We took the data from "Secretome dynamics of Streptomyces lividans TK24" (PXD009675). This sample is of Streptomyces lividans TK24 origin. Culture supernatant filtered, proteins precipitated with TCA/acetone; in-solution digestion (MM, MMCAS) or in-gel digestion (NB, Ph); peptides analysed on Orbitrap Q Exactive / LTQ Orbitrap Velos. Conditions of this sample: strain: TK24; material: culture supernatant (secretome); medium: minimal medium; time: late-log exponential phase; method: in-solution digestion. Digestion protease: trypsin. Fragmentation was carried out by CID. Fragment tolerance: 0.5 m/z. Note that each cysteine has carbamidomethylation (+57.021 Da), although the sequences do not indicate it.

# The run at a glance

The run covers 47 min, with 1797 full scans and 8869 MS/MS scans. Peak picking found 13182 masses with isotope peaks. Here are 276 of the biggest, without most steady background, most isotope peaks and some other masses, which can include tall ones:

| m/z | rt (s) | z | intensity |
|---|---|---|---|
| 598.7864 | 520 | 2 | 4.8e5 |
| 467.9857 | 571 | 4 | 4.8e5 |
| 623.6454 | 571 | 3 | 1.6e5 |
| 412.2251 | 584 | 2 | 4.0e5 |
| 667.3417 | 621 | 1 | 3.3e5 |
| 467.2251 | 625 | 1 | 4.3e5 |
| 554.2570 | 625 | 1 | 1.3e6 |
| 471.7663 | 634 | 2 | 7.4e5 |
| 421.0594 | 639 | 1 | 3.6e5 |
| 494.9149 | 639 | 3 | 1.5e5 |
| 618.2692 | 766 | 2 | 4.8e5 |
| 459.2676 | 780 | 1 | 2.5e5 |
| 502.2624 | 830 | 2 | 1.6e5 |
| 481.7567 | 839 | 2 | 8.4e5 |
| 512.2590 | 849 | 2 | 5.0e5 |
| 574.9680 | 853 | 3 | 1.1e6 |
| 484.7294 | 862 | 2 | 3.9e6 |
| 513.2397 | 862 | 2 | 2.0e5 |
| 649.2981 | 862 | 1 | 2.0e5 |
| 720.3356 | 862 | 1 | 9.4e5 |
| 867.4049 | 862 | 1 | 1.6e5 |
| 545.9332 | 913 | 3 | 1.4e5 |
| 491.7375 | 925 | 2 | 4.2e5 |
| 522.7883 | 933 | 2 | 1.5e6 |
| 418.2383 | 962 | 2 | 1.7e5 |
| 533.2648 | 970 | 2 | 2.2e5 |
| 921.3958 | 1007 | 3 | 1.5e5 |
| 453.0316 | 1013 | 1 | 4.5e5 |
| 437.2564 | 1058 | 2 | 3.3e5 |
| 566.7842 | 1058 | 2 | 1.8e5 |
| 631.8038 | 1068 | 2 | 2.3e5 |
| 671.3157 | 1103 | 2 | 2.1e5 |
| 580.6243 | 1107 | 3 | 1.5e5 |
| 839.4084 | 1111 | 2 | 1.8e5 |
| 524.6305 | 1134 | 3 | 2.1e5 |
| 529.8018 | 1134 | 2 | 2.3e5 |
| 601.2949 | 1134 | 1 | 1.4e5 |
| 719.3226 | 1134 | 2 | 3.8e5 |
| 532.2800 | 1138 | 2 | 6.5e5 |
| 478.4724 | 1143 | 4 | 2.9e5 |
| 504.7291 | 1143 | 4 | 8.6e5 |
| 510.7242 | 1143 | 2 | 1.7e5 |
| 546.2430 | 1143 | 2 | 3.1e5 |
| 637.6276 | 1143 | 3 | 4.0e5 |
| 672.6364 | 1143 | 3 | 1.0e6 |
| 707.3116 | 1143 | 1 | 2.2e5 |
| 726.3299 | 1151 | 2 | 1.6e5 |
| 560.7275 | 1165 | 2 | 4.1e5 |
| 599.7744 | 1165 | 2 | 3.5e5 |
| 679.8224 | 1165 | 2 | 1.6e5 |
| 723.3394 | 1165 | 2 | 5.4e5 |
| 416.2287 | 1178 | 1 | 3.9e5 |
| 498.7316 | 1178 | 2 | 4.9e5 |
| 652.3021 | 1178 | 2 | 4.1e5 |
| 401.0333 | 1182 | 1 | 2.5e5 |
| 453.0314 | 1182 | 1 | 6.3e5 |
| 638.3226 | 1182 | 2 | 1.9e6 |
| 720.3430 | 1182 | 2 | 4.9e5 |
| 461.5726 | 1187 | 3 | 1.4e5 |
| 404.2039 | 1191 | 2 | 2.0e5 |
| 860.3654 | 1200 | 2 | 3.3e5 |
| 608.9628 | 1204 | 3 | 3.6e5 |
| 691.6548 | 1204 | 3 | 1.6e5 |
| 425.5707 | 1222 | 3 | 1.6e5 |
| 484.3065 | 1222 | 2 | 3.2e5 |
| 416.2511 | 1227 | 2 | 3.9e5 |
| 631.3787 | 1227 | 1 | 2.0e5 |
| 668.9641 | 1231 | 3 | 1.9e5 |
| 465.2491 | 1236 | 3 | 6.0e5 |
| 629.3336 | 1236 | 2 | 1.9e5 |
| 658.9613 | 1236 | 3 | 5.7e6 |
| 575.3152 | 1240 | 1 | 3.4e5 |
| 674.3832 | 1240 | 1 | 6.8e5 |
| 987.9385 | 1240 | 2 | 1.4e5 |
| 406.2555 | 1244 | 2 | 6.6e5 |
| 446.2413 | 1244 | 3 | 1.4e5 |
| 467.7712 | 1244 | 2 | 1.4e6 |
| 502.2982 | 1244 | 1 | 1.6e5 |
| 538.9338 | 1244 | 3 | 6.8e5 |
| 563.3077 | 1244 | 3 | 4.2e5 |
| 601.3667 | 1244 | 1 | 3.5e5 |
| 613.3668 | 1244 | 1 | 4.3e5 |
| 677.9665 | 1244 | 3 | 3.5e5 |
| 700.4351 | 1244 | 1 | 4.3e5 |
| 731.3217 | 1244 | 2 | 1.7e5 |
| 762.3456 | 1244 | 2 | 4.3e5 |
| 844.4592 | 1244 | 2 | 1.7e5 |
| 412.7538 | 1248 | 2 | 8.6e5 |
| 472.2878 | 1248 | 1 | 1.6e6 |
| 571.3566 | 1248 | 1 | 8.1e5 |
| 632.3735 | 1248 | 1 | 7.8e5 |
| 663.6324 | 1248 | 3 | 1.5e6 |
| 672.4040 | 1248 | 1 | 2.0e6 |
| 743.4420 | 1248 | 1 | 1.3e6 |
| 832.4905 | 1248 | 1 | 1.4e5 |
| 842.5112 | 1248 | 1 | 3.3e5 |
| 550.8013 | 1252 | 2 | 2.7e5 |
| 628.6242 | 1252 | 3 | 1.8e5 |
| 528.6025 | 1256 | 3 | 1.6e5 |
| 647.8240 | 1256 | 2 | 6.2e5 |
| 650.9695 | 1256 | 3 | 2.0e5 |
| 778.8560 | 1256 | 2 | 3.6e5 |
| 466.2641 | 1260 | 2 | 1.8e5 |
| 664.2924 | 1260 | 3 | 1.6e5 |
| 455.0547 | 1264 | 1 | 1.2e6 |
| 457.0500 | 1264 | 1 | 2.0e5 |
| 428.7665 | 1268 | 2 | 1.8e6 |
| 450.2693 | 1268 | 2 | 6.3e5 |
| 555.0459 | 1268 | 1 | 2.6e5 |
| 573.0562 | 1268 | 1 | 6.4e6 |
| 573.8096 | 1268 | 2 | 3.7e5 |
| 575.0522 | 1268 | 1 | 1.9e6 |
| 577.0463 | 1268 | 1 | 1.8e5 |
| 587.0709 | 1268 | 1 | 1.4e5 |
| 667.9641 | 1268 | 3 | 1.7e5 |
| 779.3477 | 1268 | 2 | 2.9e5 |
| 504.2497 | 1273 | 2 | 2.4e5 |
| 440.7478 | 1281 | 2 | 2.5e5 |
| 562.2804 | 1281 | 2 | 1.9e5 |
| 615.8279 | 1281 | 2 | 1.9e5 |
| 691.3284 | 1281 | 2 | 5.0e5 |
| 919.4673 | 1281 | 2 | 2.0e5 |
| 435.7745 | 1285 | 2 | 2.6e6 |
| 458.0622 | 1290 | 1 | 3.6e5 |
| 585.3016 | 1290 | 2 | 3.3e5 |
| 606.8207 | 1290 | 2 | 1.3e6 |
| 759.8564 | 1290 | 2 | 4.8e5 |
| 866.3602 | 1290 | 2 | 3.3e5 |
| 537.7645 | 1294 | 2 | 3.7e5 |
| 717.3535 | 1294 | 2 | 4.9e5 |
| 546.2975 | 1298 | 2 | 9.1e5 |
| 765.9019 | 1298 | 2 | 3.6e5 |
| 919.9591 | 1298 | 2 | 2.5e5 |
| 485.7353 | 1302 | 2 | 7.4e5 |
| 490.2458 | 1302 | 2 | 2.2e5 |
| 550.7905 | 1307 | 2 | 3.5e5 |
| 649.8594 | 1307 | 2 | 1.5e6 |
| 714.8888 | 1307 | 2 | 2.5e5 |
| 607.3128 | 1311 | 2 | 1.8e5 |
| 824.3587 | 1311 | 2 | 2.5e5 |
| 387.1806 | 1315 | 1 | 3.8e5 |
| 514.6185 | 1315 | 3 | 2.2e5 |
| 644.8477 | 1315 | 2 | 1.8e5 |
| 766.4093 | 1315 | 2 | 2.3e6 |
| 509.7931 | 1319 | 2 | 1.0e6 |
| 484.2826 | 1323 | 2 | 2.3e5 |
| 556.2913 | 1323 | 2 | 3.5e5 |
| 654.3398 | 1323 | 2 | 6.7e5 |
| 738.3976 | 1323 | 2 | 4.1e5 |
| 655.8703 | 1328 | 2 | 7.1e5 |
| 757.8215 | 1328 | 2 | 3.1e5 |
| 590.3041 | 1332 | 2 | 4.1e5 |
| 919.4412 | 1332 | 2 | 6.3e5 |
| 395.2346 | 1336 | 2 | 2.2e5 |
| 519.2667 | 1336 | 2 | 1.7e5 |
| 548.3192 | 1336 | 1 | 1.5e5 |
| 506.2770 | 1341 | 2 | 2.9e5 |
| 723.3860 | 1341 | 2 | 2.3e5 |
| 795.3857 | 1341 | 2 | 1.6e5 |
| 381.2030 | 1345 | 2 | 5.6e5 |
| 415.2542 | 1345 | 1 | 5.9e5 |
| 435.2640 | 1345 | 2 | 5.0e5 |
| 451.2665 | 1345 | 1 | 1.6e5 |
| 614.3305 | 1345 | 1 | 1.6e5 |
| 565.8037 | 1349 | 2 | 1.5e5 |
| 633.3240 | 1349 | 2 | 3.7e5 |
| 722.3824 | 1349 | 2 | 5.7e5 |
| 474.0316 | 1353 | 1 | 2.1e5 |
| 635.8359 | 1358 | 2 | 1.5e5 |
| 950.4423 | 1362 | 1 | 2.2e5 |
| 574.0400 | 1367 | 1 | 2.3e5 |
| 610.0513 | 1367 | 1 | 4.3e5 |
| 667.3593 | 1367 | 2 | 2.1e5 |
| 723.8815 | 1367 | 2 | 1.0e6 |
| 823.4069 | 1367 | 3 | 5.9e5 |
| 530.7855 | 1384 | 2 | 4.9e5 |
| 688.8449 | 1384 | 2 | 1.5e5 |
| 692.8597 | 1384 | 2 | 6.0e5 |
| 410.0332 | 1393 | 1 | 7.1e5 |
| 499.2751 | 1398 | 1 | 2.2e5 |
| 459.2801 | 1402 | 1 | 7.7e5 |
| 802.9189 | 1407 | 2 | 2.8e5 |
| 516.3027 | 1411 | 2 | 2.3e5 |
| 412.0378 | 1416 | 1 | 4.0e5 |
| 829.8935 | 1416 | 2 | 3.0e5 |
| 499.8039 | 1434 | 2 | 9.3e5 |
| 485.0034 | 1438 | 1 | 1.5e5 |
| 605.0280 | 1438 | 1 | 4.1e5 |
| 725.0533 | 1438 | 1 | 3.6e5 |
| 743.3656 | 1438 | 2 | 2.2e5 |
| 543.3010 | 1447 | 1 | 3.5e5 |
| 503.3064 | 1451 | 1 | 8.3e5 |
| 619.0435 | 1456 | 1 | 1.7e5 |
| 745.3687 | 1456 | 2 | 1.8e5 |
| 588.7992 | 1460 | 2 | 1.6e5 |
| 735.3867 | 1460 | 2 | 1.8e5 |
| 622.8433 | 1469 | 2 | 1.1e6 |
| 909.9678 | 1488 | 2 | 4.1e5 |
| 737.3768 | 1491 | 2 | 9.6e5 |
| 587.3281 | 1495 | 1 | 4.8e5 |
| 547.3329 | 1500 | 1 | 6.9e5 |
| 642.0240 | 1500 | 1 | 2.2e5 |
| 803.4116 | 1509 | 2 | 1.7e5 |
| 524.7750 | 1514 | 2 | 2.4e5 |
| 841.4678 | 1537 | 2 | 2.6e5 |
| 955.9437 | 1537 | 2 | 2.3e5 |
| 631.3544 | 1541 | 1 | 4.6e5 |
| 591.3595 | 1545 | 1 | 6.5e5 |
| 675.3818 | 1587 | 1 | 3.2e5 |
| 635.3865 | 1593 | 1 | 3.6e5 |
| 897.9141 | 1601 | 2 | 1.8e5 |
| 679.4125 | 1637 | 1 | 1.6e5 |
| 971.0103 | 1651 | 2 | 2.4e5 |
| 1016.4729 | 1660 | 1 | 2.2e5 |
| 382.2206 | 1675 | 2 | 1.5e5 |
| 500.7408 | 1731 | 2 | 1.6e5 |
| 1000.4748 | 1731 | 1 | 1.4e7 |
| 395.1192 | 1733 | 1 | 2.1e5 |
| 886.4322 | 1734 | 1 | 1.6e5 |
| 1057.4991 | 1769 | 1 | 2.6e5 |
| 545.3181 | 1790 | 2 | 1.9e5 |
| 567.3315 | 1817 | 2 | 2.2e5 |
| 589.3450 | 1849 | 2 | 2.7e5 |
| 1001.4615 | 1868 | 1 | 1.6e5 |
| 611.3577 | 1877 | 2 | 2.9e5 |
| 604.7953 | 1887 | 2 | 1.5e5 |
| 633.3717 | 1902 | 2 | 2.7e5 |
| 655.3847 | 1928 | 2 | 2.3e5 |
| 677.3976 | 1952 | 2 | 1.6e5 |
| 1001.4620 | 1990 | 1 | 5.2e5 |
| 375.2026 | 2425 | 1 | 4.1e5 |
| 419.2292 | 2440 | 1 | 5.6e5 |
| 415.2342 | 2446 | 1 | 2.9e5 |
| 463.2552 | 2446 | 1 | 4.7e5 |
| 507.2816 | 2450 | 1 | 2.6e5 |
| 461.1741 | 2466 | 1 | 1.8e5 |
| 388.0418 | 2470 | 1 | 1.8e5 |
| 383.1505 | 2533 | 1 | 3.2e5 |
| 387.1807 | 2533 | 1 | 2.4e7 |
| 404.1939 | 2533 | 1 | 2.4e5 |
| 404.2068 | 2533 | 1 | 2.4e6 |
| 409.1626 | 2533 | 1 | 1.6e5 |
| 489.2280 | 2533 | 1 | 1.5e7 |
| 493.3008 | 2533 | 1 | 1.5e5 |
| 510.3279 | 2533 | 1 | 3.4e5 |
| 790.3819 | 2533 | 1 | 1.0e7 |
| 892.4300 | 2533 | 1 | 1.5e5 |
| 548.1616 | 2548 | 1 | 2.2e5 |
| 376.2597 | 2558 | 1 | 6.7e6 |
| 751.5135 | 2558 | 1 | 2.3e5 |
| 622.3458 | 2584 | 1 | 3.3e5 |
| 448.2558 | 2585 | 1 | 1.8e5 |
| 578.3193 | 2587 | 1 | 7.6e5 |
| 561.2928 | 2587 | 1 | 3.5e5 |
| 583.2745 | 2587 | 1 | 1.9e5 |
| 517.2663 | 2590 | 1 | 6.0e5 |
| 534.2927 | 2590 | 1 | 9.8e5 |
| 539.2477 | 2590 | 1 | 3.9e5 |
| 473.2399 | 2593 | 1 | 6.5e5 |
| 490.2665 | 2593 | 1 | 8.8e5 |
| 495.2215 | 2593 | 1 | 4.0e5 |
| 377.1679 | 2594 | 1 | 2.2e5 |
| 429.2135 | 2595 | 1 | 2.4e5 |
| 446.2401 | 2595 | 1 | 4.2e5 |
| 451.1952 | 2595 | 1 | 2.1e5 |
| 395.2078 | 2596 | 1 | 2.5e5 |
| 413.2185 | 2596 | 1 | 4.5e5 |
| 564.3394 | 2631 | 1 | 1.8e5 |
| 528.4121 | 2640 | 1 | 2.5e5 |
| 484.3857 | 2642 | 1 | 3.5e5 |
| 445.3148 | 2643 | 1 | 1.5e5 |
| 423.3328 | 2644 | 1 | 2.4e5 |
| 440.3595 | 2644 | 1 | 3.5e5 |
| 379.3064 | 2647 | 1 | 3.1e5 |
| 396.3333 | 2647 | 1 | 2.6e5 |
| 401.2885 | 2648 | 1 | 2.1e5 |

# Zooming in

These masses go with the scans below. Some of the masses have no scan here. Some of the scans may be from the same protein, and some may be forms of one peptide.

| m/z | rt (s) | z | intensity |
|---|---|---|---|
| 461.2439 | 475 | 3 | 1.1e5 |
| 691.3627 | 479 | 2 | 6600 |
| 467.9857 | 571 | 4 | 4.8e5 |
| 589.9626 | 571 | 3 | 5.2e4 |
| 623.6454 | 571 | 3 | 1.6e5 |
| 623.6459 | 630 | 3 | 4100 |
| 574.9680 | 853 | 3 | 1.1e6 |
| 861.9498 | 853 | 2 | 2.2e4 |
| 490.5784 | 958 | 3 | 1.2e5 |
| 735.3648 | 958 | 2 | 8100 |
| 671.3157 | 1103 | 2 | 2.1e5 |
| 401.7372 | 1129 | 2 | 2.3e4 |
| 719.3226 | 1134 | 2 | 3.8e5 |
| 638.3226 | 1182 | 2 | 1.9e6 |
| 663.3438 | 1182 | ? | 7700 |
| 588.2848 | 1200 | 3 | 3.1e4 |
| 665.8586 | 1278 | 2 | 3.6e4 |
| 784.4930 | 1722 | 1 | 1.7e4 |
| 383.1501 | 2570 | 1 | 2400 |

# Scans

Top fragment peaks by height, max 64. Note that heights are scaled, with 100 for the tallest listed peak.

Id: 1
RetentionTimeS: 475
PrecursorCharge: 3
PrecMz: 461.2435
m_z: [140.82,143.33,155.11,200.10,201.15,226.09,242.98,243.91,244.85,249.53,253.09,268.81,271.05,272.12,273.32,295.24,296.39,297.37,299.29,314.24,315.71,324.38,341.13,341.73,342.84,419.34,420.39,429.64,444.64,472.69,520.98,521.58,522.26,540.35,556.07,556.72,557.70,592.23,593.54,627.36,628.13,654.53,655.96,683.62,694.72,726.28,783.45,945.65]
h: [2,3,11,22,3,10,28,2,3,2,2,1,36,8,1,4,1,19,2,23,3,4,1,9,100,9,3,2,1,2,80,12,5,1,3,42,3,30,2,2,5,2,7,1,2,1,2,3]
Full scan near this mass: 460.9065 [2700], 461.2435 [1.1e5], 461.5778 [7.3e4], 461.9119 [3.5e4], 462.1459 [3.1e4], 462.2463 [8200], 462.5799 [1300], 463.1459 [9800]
Peak labels: 520.98 [y9^2], 556.72 [y10^2 +A], 592.23 [y11^2 +A], 627.36 [y12^2 +A], 655.96 [y13^2 +G], 200.10 [b3 +AGA], 271.05 [b4 +A], 522.26 [b7-H2O], 297.37 [b8-H2O^2], 242.98 [a4], 314.24 [a5]
Match: AGAAAPTAQQKPDR
Confidence: secure, 99%
From: Secreted protein (SLIV_36430, A0ABN4ELR6)

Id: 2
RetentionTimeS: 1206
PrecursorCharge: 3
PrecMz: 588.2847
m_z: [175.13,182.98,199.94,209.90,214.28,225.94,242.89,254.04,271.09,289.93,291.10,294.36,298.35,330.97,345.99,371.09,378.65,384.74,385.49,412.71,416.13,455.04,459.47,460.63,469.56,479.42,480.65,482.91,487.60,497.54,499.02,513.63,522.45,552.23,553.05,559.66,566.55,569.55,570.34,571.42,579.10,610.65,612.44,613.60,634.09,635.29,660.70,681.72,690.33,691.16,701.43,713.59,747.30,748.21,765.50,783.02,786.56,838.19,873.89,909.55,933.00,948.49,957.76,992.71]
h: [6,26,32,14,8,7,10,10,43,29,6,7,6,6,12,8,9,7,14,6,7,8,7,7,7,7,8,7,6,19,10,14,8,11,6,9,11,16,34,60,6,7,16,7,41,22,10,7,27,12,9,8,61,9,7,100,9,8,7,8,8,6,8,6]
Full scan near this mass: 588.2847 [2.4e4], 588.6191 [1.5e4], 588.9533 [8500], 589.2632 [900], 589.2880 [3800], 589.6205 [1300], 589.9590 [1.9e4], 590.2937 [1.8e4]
Peak labels: 175.13 [y1 +R], 289.93 [y2 +D], 634.09 [y5 +KTD], 690.33 [y13^2], 747.30 [y14^2 +L], 199.94 [b2 +AQ], 271.09 [b3 +A], 612.44 [b6 +LLD], 182.98 [b2-NH3], 254.04 [b3-NH3 or y4^2], 613.60 [b6 M+1]
Match: AQALLDCGSAAAKTDDR
Confidence: secure, 99%
From: Secreted protein (SLIV_36430, A0ABN4ELR6)

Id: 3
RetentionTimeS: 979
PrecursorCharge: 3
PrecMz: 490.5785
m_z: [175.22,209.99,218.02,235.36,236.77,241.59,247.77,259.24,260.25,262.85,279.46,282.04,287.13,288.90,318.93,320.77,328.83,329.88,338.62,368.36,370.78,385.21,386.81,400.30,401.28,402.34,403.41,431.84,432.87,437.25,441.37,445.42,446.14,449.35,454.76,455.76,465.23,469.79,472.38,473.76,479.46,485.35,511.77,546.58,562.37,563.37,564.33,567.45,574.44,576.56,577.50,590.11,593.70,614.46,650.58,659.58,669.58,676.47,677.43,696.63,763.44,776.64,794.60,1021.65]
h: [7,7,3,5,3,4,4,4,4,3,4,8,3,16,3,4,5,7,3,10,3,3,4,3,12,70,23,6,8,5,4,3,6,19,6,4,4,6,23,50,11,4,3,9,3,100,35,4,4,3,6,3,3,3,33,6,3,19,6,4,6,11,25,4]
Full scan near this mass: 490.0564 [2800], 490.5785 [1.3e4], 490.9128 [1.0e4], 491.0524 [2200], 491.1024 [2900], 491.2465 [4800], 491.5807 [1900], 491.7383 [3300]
Peak labels: 175.22 [y1 +R], 449.35 [y3 +CN], 563.37 [y4 +N], 676.47 [y5 +L], 763.44 [y6 +S], 650.58 [b6], 794.60 [b8 +GS], 1021.65 [b10 +LN], 368.36 [b4-H2O], 564.33 [y4 M+1], 677.43 [y5 M+1]
Match: KVTGTYGSLNCNR
Confidence: secure, 99%
From: Secreted protein (SLIV_36430, A0ABN4ELR6)

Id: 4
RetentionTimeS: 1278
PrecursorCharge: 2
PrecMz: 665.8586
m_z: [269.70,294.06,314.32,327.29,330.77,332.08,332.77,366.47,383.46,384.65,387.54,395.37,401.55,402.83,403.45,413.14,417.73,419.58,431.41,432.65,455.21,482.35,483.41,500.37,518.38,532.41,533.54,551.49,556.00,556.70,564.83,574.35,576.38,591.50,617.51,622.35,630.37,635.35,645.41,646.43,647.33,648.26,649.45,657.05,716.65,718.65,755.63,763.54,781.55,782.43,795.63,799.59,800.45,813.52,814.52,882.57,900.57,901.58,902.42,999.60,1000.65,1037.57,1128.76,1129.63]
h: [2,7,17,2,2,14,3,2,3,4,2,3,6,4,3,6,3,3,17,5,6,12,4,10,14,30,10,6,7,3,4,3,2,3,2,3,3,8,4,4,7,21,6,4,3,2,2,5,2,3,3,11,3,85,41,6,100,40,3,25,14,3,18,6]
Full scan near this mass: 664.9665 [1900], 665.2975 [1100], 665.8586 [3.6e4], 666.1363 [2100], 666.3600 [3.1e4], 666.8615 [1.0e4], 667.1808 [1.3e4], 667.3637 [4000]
Peak labels: 532.41 [y4], 645.41 [y5 +I], 716.65 [y6 +A], 813.52 [y7 +P], 900.57 [y8 +S], 999.60 [y9 +V], 1128.76 [y10 +E], 332.08 [b3 +TTE], 518.38 [b5 +VS], 799.59 [b8 +PAI], 1037.57 [b10 +TH], 795.63 [y7-H2O], 314.32 [b3-H2O], 781.55 [b8-H2O], 403.45 [a4], 431.41 [y3 or b4], 500.37 [b5-H2O or y9^2], 533.54 [y4 M+1], 800.45 [b8 M+1], 814.52 [y7 M+1], 901.58 [y8 M+1], 1000.65 [y9 M+1], 1129.63 [y10 M+1]
Match: TTEVSPAITHFK
Confidence: probable, 90%
From: Secreted protein (SLIV_36430, A0ABN4ELR6)

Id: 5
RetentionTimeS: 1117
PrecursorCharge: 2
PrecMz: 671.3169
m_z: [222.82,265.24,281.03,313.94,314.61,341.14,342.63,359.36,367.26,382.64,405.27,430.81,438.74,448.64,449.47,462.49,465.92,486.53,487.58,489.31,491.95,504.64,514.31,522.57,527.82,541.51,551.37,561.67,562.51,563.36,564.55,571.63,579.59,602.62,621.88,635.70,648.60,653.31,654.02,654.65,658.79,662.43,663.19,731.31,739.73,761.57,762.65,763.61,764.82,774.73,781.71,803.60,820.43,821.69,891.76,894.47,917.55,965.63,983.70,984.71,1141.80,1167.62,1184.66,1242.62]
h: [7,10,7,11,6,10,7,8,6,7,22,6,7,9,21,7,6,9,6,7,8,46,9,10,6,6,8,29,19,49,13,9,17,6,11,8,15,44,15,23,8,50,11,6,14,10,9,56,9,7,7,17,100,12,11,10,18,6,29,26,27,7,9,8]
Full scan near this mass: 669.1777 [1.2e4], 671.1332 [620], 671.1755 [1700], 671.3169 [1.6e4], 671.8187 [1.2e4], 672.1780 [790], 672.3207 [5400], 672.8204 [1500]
Compared with scan 3, this peptide measures about 128.09 Da lighter. Recurring here: that scan's y3, y4 and y6. Moved by the same mass: scan 3's b6 to 522.57 (b5 here).
Peak labels: 449.47 [y3 +CNR], 563.36 [y4 +N], 763.61 [y6 +SL], 382.64 [y6^2], 820.43 [y7 +G], 983.70 [y8 +Y], 1141.80 [y10 +GT], 571.63 [y10^2], 1242.62 [y11 +T], 359.36 [b4], 522.57 [b5 +Y], 579.59 [b6 +G], 1167.62 [b11], 803.60 [y7-NH3], 965.63 [y8-H2O], 504.64 [b5-H2O], 648.60 [b7-H2O], 761.57 [b8-H2O], 662.43 [prec-H2O^2], 564.55 [y4 M+1]
Match: VTGTYGSLNCNR
Confidence: secure, 99%
From: Secreted protein (SLIV_36430, A0ABN4ELR6)

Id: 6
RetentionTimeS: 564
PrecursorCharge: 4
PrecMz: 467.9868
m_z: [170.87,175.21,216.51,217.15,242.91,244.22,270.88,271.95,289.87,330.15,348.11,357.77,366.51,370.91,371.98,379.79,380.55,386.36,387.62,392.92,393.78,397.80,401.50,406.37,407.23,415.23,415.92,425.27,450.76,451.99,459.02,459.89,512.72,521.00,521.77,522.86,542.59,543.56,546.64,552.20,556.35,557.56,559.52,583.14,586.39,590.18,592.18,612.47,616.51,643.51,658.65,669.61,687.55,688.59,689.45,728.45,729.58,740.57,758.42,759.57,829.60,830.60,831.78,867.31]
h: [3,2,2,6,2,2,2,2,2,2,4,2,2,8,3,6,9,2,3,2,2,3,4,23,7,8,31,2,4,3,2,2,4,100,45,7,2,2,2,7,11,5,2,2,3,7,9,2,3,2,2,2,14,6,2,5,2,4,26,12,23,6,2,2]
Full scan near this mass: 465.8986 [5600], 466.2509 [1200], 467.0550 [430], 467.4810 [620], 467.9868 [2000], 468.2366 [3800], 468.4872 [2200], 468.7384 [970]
Compared with scan 1, the neutral mass is about 487.21 Da heavier. Recurring here: scan 1's y9^2, y10^2 and y11^2. Shifted by that mass: that scan's b3 to 687.55 (b7 here), b4 to 758.42 (b8 here).
Peak labels: 643.51 [y5], 521.00 [y9^2], 556.35 [y10^2 +A], 592.18 [y11^2 +A], 217.15 [b2 +TD], 559.52 [b5 +DRA], 616.51 [b6 +G], 687.55 [b7 +A], 758.42 [b8 +A], 829.60 [b9 +A], 370.91 [b8-H2O^2], 406.37 [b9-H2O^2], 688.59 [b7 M+1], 759.57 [b8 M+1], 830.60 [b9 M+1]
Match: TDDRAGAAAPTAQQKPDR
Confidence: secure, 99%
From: Secreted protein (SLIV_36430, A0ABN4ELR6)

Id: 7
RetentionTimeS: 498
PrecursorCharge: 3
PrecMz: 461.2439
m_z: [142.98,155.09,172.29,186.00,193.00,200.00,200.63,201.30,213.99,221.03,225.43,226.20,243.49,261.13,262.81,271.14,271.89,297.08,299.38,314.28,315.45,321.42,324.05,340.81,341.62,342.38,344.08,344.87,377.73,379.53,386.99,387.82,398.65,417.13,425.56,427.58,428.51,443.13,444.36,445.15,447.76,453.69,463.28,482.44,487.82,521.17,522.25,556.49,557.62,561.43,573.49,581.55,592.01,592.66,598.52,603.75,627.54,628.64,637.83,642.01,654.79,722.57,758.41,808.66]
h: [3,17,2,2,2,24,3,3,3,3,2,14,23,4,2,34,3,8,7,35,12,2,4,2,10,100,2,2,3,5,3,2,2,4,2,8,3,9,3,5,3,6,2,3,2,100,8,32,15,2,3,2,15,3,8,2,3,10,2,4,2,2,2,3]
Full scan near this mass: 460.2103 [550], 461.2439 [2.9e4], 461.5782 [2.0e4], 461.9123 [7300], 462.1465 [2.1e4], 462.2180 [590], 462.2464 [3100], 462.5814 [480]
Same precursor as scan 1 and at about the same time. The peaks in common include that scan's b3, b4, y9^2, y10^2, y11^2 and y12^2.
Peak labels: 521.17 [y9^2], 556.49 [y10^2 +A], 592.01 [y11^2 +A], 627.54 [y12^2 +A], 200.00 [b3 +AGA], 271.14 [b4 +A], 342.38 [b5 +A], 314.28 [a5]
Match: AGAAAPTAQQKPDR
Confidence: probable, 85%
From: Secreted protein (SLIV_36430, A0ABN4ELR6)

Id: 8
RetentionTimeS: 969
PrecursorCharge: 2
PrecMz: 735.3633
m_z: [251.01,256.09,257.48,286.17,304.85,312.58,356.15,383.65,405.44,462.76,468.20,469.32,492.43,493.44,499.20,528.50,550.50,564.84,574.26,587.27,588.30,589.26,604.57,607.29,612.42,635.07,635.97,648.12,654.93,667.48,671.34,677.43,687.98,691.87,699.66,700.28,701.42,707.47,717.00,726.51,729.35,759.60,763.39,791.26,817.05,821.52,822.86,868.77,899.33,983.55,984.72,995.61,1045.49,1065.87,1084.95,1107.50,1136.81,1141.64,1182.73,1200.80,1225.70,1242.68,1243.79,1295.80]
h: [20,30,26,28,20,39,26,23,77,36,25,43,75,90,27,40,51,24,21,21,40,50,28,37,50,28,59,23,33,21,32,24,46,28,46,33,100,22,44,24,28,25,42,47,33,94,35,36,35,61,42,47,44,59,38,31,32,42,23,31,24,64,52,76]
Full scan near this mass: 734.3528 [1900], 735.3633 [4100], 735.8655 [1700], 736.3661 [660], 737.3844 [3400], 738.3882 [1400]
Relative to scan 5, the neutral mass is about 128.09 Da heavier. The peaks in common include that scan's y6, y8, y10 and y11. Moved by the same mass: scan 5's b6 to 707.47 (b7 here), b11 to 1295.80 (b12 here).
Peak labels: 763.39 [y6], 983.55 [y8 +YG], 492.43 [y8^2], 1141.64 [y10 +GT], 1242.68 [y11 +T], 671.34 [y12^2 +V], 707.47 [b7], 1295.80 [b12], 1225.70 [y11-NH3], 726.51 [prec-H2O^2], 984.72 [y8 M+1], 1243.79 [y11 M+1]
Match: KVTGTYGSLNCNR
Confidence: secure, 99%
From: Secreted protein (SLIV_36430, A0ABN4ELR6)

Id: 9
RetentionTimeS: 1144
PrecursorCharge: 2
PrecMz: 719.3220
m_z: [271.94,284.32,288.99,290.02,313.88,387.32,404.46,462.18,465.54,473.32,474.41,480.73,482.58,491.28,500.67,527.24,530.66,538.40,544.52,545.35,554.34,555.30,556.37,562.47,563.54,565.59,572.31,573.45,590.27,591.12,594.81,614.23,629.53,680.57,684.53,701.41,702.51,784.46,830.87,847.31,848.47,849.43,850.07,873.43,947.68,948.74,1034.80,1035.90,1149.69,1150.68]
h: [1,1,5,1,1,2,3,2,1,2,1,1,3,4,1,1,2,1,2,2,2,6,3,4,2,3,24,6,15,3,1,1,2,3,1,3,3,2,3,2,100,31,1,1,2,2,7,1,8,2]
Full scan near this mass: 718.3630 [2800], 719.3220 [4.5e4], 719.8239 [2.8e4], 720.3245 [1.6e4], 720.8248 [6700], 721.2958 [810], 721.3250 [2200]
Peak labels: 565.59 [y5], 680.57 [y6 +D], 848.47 [y8 +PA], 947.68 [y9 +V], 1034.80 [y10 +S], 1149.69 [y11 +D], 404.46 [b3 +CQD], 491.28 [b4 +S], 590.27 [b5 +V], 572.31 [b5-H2O], 562.47 [a5], 591.12 [b5 M+1], 849.43 [y8 M+1], 948.74 [y9 M+1], 1035.90 [y10 M+1], 1150.68 [y11 M+1]
Match: CQDSVPADSIM(+15.99)AK
Confidence: secure, 99%
From: Secreted protein (SLIV_36430, A0ABN4ELR6)

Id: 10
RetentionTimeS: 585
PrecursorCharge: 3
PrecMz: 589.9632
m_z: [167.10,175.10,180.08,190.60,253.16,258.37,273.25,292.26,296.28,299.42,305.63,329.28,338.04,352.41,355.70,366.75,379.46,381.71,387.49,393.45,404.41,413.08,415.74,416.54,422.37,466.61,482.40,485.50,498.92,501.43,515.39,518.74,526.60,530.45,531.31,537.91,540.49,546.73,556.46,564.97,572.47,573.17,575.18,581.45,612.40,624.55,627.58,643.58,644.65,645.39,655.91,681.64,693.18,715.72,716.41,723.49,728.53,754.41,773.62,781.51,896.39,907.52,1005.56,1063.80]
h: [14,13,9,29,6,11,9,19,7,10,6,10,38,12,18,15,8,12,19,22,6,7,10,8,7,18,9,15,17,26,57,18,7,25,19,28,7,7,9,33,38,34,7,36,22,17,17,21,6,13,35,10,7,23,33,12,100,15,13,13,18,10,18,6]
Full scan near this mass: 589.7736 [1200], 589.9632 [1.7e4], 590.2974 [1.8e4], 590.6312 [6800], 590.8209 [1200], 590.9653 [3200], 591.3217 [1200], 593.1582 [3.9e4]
Compared with scan 6, the neutral mass is about 101.05 Da lighter. The two peak together, so the shorter may have broken off the longer in the ion source. Shared peaks include scan 6's y5 and y10^2. Shifted by that mass: that scan's b9 to 728.53 (b8 here).
Peak labels: 175.10 [y1 +R], 643.58 [y5], 556.46 [y10^2], 655.91 [y13^2 +GAA], 329.28 [b7^2], 728.53 [b8 +A], 273.25 [y2-NH3], 404.41 [b9-H2O^2], 258.37 [b5^2 or y4^2], 387.49 [y3 or b3], 515.39 [y4 or b5], 627.58 [y12^2 or b13^2], 644.65 [y5 M+1]
Match: DDRAGAAAPTAQQKPDR
Confidence: secure, 99%
From: Secreted protein (SLIV_36430, A0ABN4ELR6)

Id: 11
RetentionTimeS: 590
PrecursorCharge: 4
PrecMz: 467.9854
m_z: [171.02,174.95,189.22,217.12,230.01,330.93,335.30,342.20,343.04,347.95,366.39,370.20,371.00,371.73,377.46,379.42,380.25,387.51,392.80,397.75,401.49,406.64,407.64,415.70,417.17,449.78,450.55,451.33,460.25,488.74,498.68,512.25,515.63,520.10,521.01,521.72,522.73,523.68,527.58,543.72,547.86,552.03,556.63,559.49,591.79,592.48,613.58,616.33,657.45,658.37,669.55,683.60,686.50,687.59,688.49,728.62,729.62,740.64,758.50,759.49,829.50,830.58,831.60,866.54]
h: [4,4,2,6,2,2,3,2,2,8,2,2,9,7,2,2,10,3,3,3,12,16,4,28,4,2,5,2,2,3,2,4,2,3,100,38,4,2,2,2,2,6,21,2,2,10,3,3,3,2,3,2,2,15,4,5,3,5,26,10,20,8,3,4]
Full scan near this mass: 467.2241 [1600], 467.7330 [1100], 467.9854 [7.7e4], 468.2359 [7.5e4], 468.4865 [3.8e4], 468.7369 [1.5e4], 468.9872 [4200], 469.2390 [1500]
The same precursor as scan 6 and at about the same time. Recurring here: that scan's b2, b5, b6, b7, b8, b9, y9^2 and y10^2.
Peak labels: 521.01 [y9^2], 347.95 [y9^3], 556.63 [y10^2 +A], 217.12 [b2 +TD], 559.49 [b5 +DRA], 616.33 [b6 +G], 687.59 [b7 +A], 758.50 [b8 +A], 829.50 [b9 +A], 189.22 [a2], 406.64 [b9-H2O^2 or b9-NH3^2], 521.72 [b16-H2O^3 or b16-NH3^3], 688.49 [b7 M+1], 759.49 [b8 M+1], 830.58 [b9 M+1]
Match: TDDRAGAAAPTAQQKPDR
Confidence: secure, 99%
From: Secreted protein (SLIV_36430, A0ABN4ELR6)

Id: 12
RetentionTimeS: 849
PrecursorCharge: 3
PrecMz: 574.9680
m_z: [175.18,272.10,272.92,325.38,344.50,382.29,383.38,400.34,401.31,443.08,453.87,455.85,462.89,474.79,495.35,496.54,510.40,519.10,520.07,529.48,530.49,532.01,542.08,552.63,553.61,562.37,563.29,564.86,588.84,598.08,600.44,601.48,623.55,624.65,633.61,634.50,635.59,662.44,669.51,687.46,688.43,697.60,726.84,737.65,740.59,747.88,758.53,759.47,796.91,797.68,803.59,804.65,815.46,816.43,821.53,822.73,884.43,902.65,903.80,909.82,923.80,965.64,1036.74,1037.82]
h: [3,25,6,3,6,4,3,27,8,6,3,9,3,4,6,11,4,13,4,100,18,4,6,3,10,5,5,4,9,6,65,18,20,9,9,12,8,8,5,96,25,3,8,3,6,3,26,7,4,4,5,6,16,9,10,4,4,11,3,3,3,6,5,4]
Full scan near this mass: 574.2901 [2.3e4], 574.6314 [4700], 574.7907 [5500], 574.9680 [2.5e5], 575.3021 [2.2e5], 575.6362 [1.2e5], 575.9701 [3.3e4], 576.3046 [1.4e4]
Peak labels: 175.18 [y1 +R], 400.34 [y3 +QP], 529.48 [y4 +E], 600.44 [y5 +A], 687.46 [y6 +S], 758.53 [y7 +A], 815.46 [y8 +G], 902.65 [y9 +S], 623.55 [b6], 821.53 [b8 +PT], 965.64 [b10 +SG], 1036.74 [b11 +A], 519.10 [b11^2], 562.37 [b12^2 +S], 598.08 [b13^2 +A], 662.44 [b14^2 +E], 726.84 [b15^2 +Q], 382.29 [y3-H2O], 669.51 [y6-H2O], 803.59 [b8-H2O], 553.61 [b12-H2O^2], 588.84 [b13-H2O^2], 401.31 [y3 M+1], 530.49 [y4 M+1], 601.48 [y5 M+1], 624.65 [b6 M+1], 688.43 [y6 M+1], 759.47 [y7 M+1], 816.43 [y8 M+1], 822.73 [b8 M+1], 903.80 [y9 M+1], 1037.82 [b11 M+1]
Match: LGQRPAPTSGASAEQPR
Confidence: secure, 99%
From: Secreted protein (SLIV_36430, A0ABN4ELR6)

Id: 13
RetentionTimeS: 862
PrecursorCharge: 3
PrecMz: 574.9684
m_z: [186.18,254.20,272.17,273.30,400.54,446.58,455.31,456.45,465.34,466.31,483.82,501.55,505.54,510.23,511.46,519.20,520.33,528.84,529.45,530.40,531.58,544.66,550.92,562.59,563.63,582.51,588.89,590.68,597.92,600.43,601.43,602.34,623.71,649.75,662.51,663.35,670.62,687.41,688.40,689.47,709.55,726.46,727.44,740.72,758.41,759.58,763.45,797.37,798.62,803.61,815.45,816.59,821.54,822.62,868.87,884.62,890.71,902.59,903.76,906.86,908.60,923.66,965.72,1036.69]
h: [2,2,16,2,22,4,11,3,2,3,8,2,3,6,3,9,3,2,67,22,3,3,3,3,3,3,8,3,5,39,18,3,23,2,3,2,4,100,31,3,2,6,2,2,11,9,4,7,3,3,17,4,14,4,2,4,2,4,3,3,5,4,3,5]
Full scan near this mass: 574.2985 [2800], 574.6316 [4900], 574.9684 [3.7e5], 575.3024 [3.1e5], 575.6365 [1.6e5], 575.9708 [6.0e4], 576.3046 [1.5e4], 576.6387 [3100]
The same precursor as scan 12 and at about the same time. The peaks in common include scan 12's b14^2, b15^2, y4, y5, y6, y7, y8 and y9.
Peak labels: 272.17 [y2 +PR], 529.45 [y4 +EQ], 600.43 [y5 +A], 687.41 [y6 +S], 758.41 [y7 +A], 815.45 [y8 +G], 902.59 [y9 +S], 550.92 [y11^2 +PT], 455.31 [b4], 821.54 [b8], 908.60 [b9 +S], 965.72 [b10 +G], 1036.69 [b11 +A], 519.20 [b11^2], 597.92 [b13^2 +SA], 662.51 [b14^2 +E], 726.46 [b15^2 +Q], 254.20 [y2-H2O], 456.45 [b4 M+1], 530.40 [y4 M+1], 601.43 [y5 M+1], 688.40 [y6 M+1], 816.59 [y8 M+1], 822.62 [b8 M+1]
Match: LGQRPAPTSGASAEQPR
Confidence: secure, 99%
From: Secreted protein (SLIV_36430, A0ABN4ELR6)

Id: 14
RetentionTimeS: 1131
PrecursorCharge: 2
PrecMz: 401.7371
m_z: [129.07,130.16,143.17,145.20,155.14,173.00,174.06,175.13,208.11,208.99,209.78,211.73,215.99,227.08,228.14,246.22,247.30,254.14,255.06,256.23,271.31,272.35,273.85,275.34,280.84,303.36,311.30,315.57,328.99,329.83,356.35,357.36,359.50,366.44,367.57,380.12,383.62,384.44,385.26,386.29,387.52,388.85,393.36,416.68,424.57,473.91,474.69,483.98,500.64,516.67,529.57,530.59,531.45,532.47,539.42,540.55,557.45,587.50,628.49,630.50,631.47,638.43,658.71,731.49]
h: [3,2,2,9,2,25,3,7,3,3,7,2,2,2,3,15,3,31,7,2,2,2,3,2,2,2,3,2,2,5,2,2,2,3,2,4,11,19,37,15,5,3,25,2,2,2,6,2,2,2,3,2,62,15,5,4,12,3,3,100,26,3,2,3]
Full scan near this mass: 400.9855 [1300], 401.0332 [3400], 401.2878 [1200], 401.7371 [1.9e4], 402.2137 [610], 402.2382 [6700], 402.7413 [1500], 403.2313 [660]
Peak labels: 246.22 [y2 +VK], 531.45 [y5 +GLD], 630.50 [y6 +V], 731.49 [y7 +T], 173.00 [b2 +AT], 272.35 [b3 +V], 557.45 [b6 +GLD], 155.14 [b2-H2O], 254.14 [b3-H2O], 311.30 [b4-H2O], 539.42 [b6-H2O], 638.43 [b7-H2O], 145.20 [a2], 532.47 [y5 M+1], 631.47 [y6 M+1]
Match: ATVGLDVK
Confidence: favoured, 80%
From: Secreted protein (SLIV_36430, A0ABN4ELR6), if the peptide is right

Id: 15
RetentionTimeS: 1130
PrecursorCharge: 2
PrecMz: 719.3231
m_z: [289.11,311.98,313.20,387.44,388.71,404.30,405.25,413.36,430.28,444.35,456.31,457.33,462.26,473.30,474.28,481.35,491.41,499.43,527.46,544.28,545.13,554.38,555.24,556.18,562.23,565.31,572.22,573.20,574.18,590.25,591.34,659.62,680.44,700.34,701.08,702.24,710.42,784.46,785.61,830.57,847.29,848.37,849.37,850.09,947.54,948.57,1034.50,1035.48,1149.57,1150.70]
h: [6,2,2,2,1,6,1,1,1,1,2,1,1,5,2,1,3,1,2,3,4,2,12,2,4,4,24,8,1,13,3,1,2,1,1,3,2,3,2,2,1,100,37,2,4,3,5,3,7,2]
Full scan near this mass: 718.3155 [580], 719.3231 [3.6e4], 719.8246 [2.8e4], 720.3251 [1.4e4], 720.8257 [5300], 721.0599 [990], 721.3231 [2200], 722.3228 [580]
Same precursor as scan 9 and at about the same time. The peaks in common include scan 9's b3, b5, y5, y8, y9, y10 and y11.
Peak labels: 565.31 [y5], 848.37 [y8 +PAD], 947.54 [y9 +V], 1034.50 [y10 +S], 1149.57 [y11 +D], 289.11 [b2 +CQ], 404.30 [b3 +D], 590.25 [b5 +SV], 473.30 [b4-H2O], 572.22 [b5-H2O], 562.23 [a5], 710.42 [prec-H2O^2], 405.25 [b3 M+1], 474.28 [b4-H2O M+1], 591.34 [b5 M+1], 849.37 [y8 M+1], 948.57 [y9 M+1], 1035.48 [y10 M+1], 1150.70 [y11 M+1]
Match: CQDSVPADSIM(+15.99)AK
Confidence: secure, 99%
From: Secreted protein (SLIV_36430, A0ABN4ELR6)

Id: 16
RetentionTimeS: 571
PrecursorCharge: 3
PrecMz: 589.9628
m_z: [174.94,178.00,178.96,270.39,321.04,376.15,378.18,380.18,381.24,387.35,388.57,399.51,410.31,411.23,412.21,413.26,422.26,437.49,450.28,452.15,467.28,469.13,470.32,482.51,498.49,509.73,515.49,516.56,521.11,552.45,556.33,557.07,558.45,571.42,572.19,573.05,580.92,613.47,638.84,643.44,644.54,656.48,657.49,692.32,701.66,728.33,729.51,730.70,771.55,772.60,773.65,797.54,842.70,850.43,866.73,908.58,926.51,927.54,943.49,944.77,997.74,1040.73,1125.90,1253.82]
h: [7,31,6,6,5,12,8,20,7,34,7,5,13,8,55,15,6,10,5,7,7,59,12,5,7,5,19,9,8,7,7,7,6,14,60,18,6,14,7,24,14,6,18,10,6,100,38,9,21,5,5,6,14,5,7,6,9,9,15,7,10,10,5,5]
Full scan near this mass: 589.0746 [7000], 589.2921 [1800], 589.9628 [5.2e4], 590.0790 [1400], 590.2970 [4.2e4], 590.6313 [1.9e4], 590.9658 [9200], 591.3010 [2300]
Against scan 11, the neutral mass is about 101.05 Da lighter. The two peak together, so the shorter may have broken off the longer in the ion source. The peaks in common include scan 11's y9^2. Shifted by that mass: scan 11's b8 to 657.49 (b7 here), b9 to 728.33 (b8 here).
Peak labels: 515.49 [y4], 643.44 [y5 +Q], 771.55 [y6 +Q], 842.70 [y7 +A], 1040.73 [y9 +PT], 521.11 [y9^2], 657.49 [b7], 728.33 [b8 +A], 926.51 [b10 +PT], 997.74 [b11 +A], 908.58 [b10-H2O], 558.45 [a6], 387.35 [y3 or b3], 729.51 [b8 M+1], 772.60 [y6 M+1]
Match: DDRAGAAAPTAQQKPDR
Confidence: secure, 99%
From: Secreted protein (SLIV_36430, A0ABN4ELR6)

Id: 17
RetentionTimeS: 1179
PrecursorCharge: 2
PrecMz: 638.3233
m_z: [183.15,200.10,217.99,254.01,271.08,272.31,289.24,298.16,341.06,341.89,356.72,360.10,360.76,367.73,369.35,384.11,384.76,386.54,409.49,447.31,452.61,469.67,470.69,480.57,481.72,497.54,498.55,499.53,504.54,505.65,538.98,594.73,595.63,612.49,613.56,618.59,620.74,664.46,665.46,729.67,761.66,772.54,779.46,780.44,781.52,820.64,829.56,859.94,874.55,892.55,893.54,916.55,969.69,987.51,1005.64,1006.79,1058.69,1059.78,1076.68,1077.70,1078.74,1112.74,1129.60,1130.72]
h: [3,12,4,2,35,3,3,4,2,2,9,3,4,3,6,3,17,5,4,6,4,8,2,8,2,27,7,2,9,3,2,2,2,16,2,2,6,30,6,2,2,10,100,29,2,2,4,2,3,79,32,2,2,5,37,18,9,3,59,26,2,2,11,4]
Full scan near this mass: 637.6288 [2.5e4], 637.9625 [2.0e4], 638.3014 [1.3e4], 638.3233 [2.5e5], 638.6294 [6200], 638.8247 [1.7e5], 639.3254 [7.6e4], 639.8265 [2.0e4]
Compared with scan 2, this peptide measures about 487.20 Da lighter. Shared peaks include that scan's b2, b3 and b6.
Peak labels: 289.24 [y3 +AAK], 447.31 [y5 +SA], 504.54 [y6 +G], 664.46 [y7 +C], 779.46 [y8 +D], 892.55 [y9 +L], 1005.64 [y10 +L], 1076.68 [y11 +A], 538.98 [y11^2], 200.10 [b2 +AQ], 271.08 [b3 +A], 497.54 [b5 +LL], 612.49 [b6 +D], 772.54 [b7 +C], 829.56 [b8 +G], 916.55 [b9 +S], 1058.69 [b11 +AA], 1129.60 [b12 +A], 874.55 [y9-H2O], 183.15 [b2-NH3], 480.57 [b5-NH3], 969.69 [b10-H2O], 481.72 [b5-NH3 M+1], 498.55 [b5 M+1], 505.65 [y6 M+1], 613.56 [b6 M+1], 665.46 [y7 M+1], 780.44 [y8 M+1], 893.54 [y9 M+1], 1006.79 [y10 M+1], 1077.70 [y11 M+1], 1130.72 [b12 M+1]
Match: AQALLDCGSAAAK
Confidence: secure, 99%
From: Secreted protein (SLIV_36430, A0ABN4ELR6)

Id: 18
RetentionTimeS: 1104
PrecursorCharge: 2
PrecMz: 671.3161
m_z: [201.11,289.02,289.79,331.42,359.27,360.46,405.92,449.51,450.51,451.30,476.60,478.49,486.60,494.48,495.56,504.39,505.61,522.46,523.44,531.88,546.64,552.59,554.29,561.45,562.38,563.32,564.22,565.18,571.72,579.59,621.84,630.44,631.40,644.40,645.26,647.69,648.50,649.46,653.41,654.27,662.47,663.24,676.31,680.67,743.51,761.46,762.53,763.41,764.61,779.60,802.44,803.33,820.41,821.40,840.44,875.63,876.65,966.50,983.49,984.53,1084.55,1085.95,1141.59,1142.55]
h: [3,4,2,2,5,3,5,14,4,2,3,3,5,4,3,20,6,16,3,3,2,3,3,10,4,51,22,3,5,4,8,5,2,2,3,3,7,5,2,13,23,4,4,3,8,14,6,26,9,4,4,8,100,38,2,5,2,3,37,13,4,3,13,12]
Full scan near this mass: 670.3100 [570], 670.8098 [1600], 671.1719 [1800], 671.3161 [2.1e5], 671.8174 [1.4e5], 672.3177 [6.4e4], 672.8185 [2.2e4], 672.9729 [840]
The same precursor as scan 5 and at about the same time. Recurring here: that scan's b4, b5, y4, y6, y7, y8 and y10.
Peak labels: 563.32 [y4], 676.31 [y5 +L], 763.41 [y6 +S], 820.41 [y7 +G], 983.49 [y8 +Y], 1084.55 [y9 +T], 1141.59 [y10 +G], 621.84 [y11^2 +T], 201.11 [b2 +VT], 359.27 [b4 +GT], 522.46 [b5 +Y], 779.60 [b8 +GSL], 802.44 [y7-H2O], 803.33 [y7-NH3], 966.50 [y8-NH3], 504.39 [b5-H2O], 561.45 [b6-H2O], 761.46 [b8-H2O], 662.47 [prec-H2O^2], 523.44 [b5 M+1], 562.38 [b6-H2O M+1], 564.22 [y4 M+1], 762.53 [b8-H2O M+1], 764.61 [y6 M+1], 821.40 [y7 M+1], 984.53 [y8 M+1], 1142.55 [y10 M+1]
Match: VTGTYGSLNCNR
Confidence: secure, 99%
From: Secreted protein (SLIV_36430, A0ABN4ELR6)

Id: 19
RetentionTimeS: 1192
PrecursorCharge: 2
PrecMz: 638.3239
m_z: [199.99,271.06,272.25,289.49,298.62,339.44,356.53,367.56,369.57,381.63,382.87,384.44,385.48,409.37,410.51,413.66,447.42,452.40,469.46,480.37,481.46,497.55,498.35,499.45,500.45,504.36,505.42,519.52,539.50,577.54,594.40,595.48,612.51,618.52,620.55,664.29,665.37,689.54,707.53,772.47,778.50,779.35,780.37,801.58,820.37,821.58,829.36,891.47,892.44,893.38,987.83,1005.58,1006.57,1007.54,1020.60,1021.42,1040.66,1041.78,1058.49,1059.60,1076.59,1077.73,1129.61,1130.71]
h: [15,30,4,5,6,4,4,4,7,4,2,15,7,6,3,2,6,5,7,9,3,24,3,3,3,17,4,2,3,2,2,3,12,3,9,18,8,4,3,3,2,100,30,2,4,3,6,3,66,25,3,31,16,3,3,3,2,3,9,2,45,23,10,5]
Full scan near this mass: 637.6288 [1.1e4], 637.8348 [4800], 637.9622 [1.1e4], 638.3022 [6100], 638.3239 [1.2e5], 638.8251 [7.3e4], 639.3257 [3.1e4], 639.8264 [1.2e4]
Same precursor as scan 17 and at about the same time. Recurring here: scan 17's b12, y5, y6, y7, y8, y9, y10 and y11.
Peak labels: 447.42 [y5], 504.36 [y6 +G], 664.29 [y7 +C], 779.35 [y8 +D], 892.44 [y9 +L], 1005.58 [y10 +L], 1076.59 [y11 +A], 199.99 [b2 +AQ], 271.06 [b3 +A], 384.44 [b4 +L], 497.55 [b5 +L], 612.51 [b6 +D], 772.47 [b7 +C], 829.36 [b8 +G], 1058.49 [b11 +SAA], 1129.61 [b12 +A], 480.37 [b5-NH3], 594.40 [b6-H2O], 595.48 [b6-NH3], 1040.66 [b11-H2O], 469.46 [a5], 481.46 [b5-NH3 M+1], 505.42 [y6 M+1], 665.37 [y7 M+1], 780.37 [y8 M+1], 893.38 [y9 M+1], 1006.57 [y10 M+1], 1077.73 [y11 M+1], 1130.71 [b12 M+1]
Match: AQALLDCGSAAAK
Confidence: secure, 99%
From: Secreted protein (SLIV_36430, A0ABN4ELR6)

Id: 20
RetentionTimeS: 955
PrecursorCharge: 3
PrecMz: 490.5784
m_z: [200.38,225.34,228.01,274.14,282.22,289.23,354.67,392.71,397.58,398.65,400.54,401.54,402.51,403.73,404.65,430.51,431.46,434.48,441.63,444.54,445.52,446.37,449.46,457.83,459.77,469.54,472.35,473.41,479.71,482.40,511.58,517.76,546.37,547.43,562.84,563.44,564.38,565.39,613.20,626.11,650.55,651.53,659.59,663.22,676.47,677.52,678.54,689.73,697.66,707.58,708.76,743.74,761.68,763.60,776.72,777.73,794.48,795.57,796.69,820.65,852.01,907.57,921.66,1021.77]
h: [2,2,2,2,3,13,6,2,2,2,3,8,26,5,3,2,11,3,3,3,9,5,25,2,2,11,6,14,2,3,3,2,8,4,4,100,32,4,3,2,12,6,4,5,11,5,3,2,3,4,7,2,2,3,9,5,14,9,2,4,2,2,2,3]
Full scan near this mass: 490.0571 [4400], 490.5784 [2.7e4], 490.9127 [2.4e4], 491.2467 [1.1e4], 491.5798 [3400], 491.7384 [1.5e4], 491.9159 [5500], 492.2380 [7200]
Same precursor as scan 3 and at about the same time. The peaks in common include that scan's b6, b8, b10, y3, y4, y5 and y6.
Peak labels: 289.23 [y2 +NR], 449.46 [y3 +C], 563.44 [y4 +N], 676.47 [y5 +L], 763.60 [y6 +S], 820.65 [y7 +G], 650.55 [b6], 707.58 [b7 +G], 794.48 [b8 +S], 907.57 [b9 +L], 1021.77 [b10 +N], 511.58 [b10^2], 431.46 [y3-H2O], 546.37 [y4-NH3], 469.54 [b5-H2O], 445.52 [b9-H2O^2], 200.38 [a2], 564.38 [y4 M+1], 651.53 [b6 M+1], 677.52 [y5 M+1], 795.57 [b8 M+1]
Match: KVTGTYGSLNCNR
Confidence: secure, 99%
From: Secreted protein (SLIV_36430, A0ABN4ELR6)

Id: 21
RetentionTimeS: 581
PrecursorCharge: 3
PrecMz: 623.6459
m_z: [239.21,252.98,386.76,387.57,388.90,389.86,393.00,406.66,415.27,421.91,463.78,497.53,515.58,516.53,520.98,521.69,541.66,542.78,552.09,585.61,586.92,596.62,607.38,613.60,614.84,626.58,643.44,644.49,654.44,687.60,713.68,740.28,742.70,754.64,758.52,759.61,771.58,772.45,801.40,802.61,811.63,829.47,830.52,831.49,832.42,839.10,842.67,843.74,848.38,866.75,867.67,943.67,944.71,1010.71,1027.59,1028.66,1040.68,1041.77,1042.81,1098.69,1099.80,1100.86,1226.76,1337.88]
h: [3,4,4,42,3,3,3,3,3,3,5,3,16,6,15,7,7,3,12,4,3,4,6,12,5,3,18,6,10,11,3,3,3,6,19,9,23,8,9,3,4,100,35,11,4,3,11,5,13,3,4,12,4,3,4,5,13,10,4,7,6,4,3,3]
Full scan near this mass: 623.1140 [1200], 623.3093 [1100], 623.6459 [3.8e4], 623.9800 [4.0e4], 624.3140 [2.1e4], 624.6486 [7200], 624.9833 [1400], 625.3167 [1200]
The same neutral mass as scan 6, in a different charge state and at about the same time. The peaks in common include scan 6's b7, b8, b9, y5 and y9^2.
Peak labels: 387.57 [y3 +PDR], 515.58 [y4 +K], 643.44 [y5 +Q], 771.58 [y6 +Q], 842.67 [y7 +A], 421.91 [y7^2], 943.67 [y8 +T], 1040.68 [y9 +P], 520.98 [y9^2], 552.09 [y16^3], 687.60 [b7], 758.52 [b8 +A], 829.47 [b9 +A], 415.27 [b9^2], 1027.59 [b11 +PT], 1098.69 [b12 +A], 1226.76 [b13 +Q], 848.38 [b17^2], 497.53 [y4-H2O], 626.58 [y5-NH3], 754.64 [y6-NH3], 516.53 [y4 M+1], 644.49 [y5 M+1], 759.61 [b8 M+1], 772.45 [y6 M+1], 830.52 [b9 M+1], 843.74 [y7 M+1], 944.71 [y8 M+1], 1041.77 [y9 M+1], 1099.80 [b12 M+1]
Match: TDDRAGAAAPTAQQKPDR
Confidence: secure, 99%
From: Secreted protein (SLIV_36430, A0ABN4ELR6)

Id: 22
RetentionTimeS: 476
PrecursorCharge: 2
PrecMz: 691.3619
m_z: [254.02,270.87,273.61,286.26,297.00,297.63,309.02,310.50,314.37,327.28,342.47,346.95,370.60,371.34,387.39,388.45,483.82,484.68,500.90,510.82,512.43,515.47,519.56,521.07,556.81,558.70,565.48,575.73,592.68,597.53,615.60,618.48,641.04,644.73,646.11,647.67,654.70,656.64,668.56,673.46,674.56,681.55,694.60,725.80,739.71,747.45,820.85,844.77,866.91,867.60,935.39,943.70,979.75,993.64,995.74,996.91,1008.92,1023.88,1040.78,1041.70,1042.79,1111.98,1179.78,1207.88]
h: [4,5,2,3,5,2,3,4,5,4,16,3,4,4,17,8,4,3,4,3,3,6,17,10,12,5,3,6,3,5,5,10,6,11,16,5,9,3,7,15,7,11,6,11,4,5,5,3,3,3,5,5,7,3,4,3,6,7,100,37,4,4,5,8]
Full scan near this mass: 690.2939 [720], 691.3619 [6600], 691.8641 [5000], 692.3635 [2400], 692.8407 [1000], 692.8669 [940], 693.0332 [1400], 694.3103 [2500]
Against scan 16, the neutral mass is about 386.16 Da lighter. Shared peaks include scan 16's y4, y9 and y9^2. Shifted by that mass: scan 16's b8 to 342.47 (b5 here).
Peak labels: 387.39 [y3 +PDR], 515.47 [y4 +K], 943.70 [y8], 1040.78 [y9 +P], 521.07 [y9^2], 342.47 [b5], 739.71 [b9], 867.60 [b10 +Q], 995.74 [b11 +K], 1207.88 [b13 +PD], 618.48 [y12-H2O^2], 314.37 [a5], 1179.78 [a13], 996.91 [b11 M+1], 1041.70 [y9 M+1]
Match: AGAAAPTAQQKPDR
Confidence: probable, 95%
From: Secreted protein (SLIV_36430, A0ABN4ELR6)

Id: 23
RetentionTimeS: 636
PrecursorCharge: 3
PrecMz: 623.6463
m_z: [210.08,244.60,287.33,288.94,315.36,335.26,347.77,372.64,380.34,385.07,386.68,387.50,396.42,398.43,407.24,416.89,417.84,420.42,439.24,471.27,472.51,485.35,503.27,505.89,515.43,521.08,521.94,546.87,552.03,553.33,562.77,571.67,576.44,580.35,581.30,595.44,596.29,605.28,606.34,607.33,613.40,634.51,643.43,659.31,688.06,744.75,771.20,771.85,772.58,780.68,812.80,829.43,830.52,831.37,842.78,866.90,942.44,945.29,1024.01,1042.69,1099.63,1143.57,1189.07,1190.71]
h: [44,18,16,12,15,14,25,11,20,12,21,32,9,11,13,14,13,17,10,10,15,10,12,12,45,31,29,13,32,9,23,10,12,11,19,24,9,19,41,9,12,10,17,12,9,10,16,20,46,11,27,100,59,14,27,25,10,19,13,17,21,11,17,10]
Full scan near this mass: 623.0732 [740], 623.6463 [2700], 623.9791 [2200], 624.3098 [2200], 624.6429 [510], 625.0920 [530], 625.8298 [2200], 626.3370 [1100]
Same neutral mass as scan 6, in a different charge state. Recurring here: scan 6's b9, y5 and y9^2.
Peak labels: 387.50 [y3 +PDR], 515.43 [y4 +K], 643.43 [y5 +Q], 771.85 [y6 +Q], 386.68 [y6^2], 842.78 [y7 +A], 521.08 [y9^2 +PT], 552.03 [y16^3], 829.43 [b9], 605.28 [b13-H2O^2], 830.52 [b9 M+1]
Match: TDDRAGAAAPTAQQKPDR
Confidence: probable, 90%
From: Secreted protein (SLIV_36430, A0ABN4ELR6)

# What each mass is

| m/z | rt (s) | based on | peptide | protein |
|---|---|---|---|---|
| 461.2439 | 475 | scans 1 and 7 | AGAAAPTAQQKPDR | Secreted protein (A0ABN4ELR6) |
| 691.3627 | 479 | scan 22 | AGAAAPTAQQKPDR | Secreted protein (A0ABN4ELR6) |
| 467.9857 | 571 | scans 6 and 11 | TDDRAGAAAPTAQQKPDR | Secreted protein (A0ABN4ELR6) |
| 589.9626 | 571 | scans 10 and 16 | DDRAGAAAPTAQQKPDR | Secreted protein (A0ABN4ELR6) |
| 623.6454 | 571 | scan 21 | TDDRAGAAAPTAQQKPDR | Secreted protein (A0ABN4ELR6) |
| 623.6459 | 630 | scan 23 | TDDRAGAAAPTAQQKPDR | Secreted protein (A0ABN4ELR6) |
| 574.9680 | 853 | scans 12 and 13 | LGQRPAPTSGASAEQPR | Secreted protein (A0ABN4ELR6) |
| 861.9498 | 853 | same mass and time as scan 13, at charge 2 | LGQRPAPTSGASAEQPR | Secreted protein (A0ABN4ELR6) |
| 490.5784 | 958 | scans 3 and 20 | KVTGTYGSLNCNR | Secreted protein (A0ABN4ELR6) |
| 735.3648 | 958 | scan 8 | KVTGTYGSLNCNR | Secreted protein (A0ABN4ELR6) |
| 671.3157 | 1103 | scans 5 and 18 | VTGTYGSLNCNR | Secreted protein (A0ABN4ELR6) |
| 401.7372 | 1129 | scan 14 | ATVGLDVK (uncertain) | Secreted protein (A0ABN4ELR6), if the peptide is right |
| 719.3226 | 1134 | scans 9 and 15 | CQDSVPADSIM(+15.99)AK | Secreted protein (A0ABN4ELR6) |
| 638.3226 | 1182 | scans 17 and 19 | AQALLDCGSAAAK | Secreted protein (A0ABN4ELR6) |
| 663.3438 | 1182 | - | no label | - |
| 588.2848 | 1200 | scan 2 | AQALLDCGSAAAKTDDR | Secreted protein (A0ABN4ELR6) |
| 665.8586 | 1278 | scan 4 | TTEVSPAITHFK | Secreted protein (A0ABN4ELR6) |
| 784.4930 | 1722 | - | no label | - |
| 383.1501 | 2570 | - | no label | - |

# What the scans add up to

- Scans 1, 2, 3, 4, 5, 6, 7, 8, 9, 10, 11, 12, 13, 15, 16, 17, 18, 19, 20, 21, 22 and 23: 10 peptides of Secreted protein (SLIV_36430, A0ABN4ELR6). These scans cover residues 66-77, 161-173 and 207-267 of its 425 residues. Scan 14 may belong here too.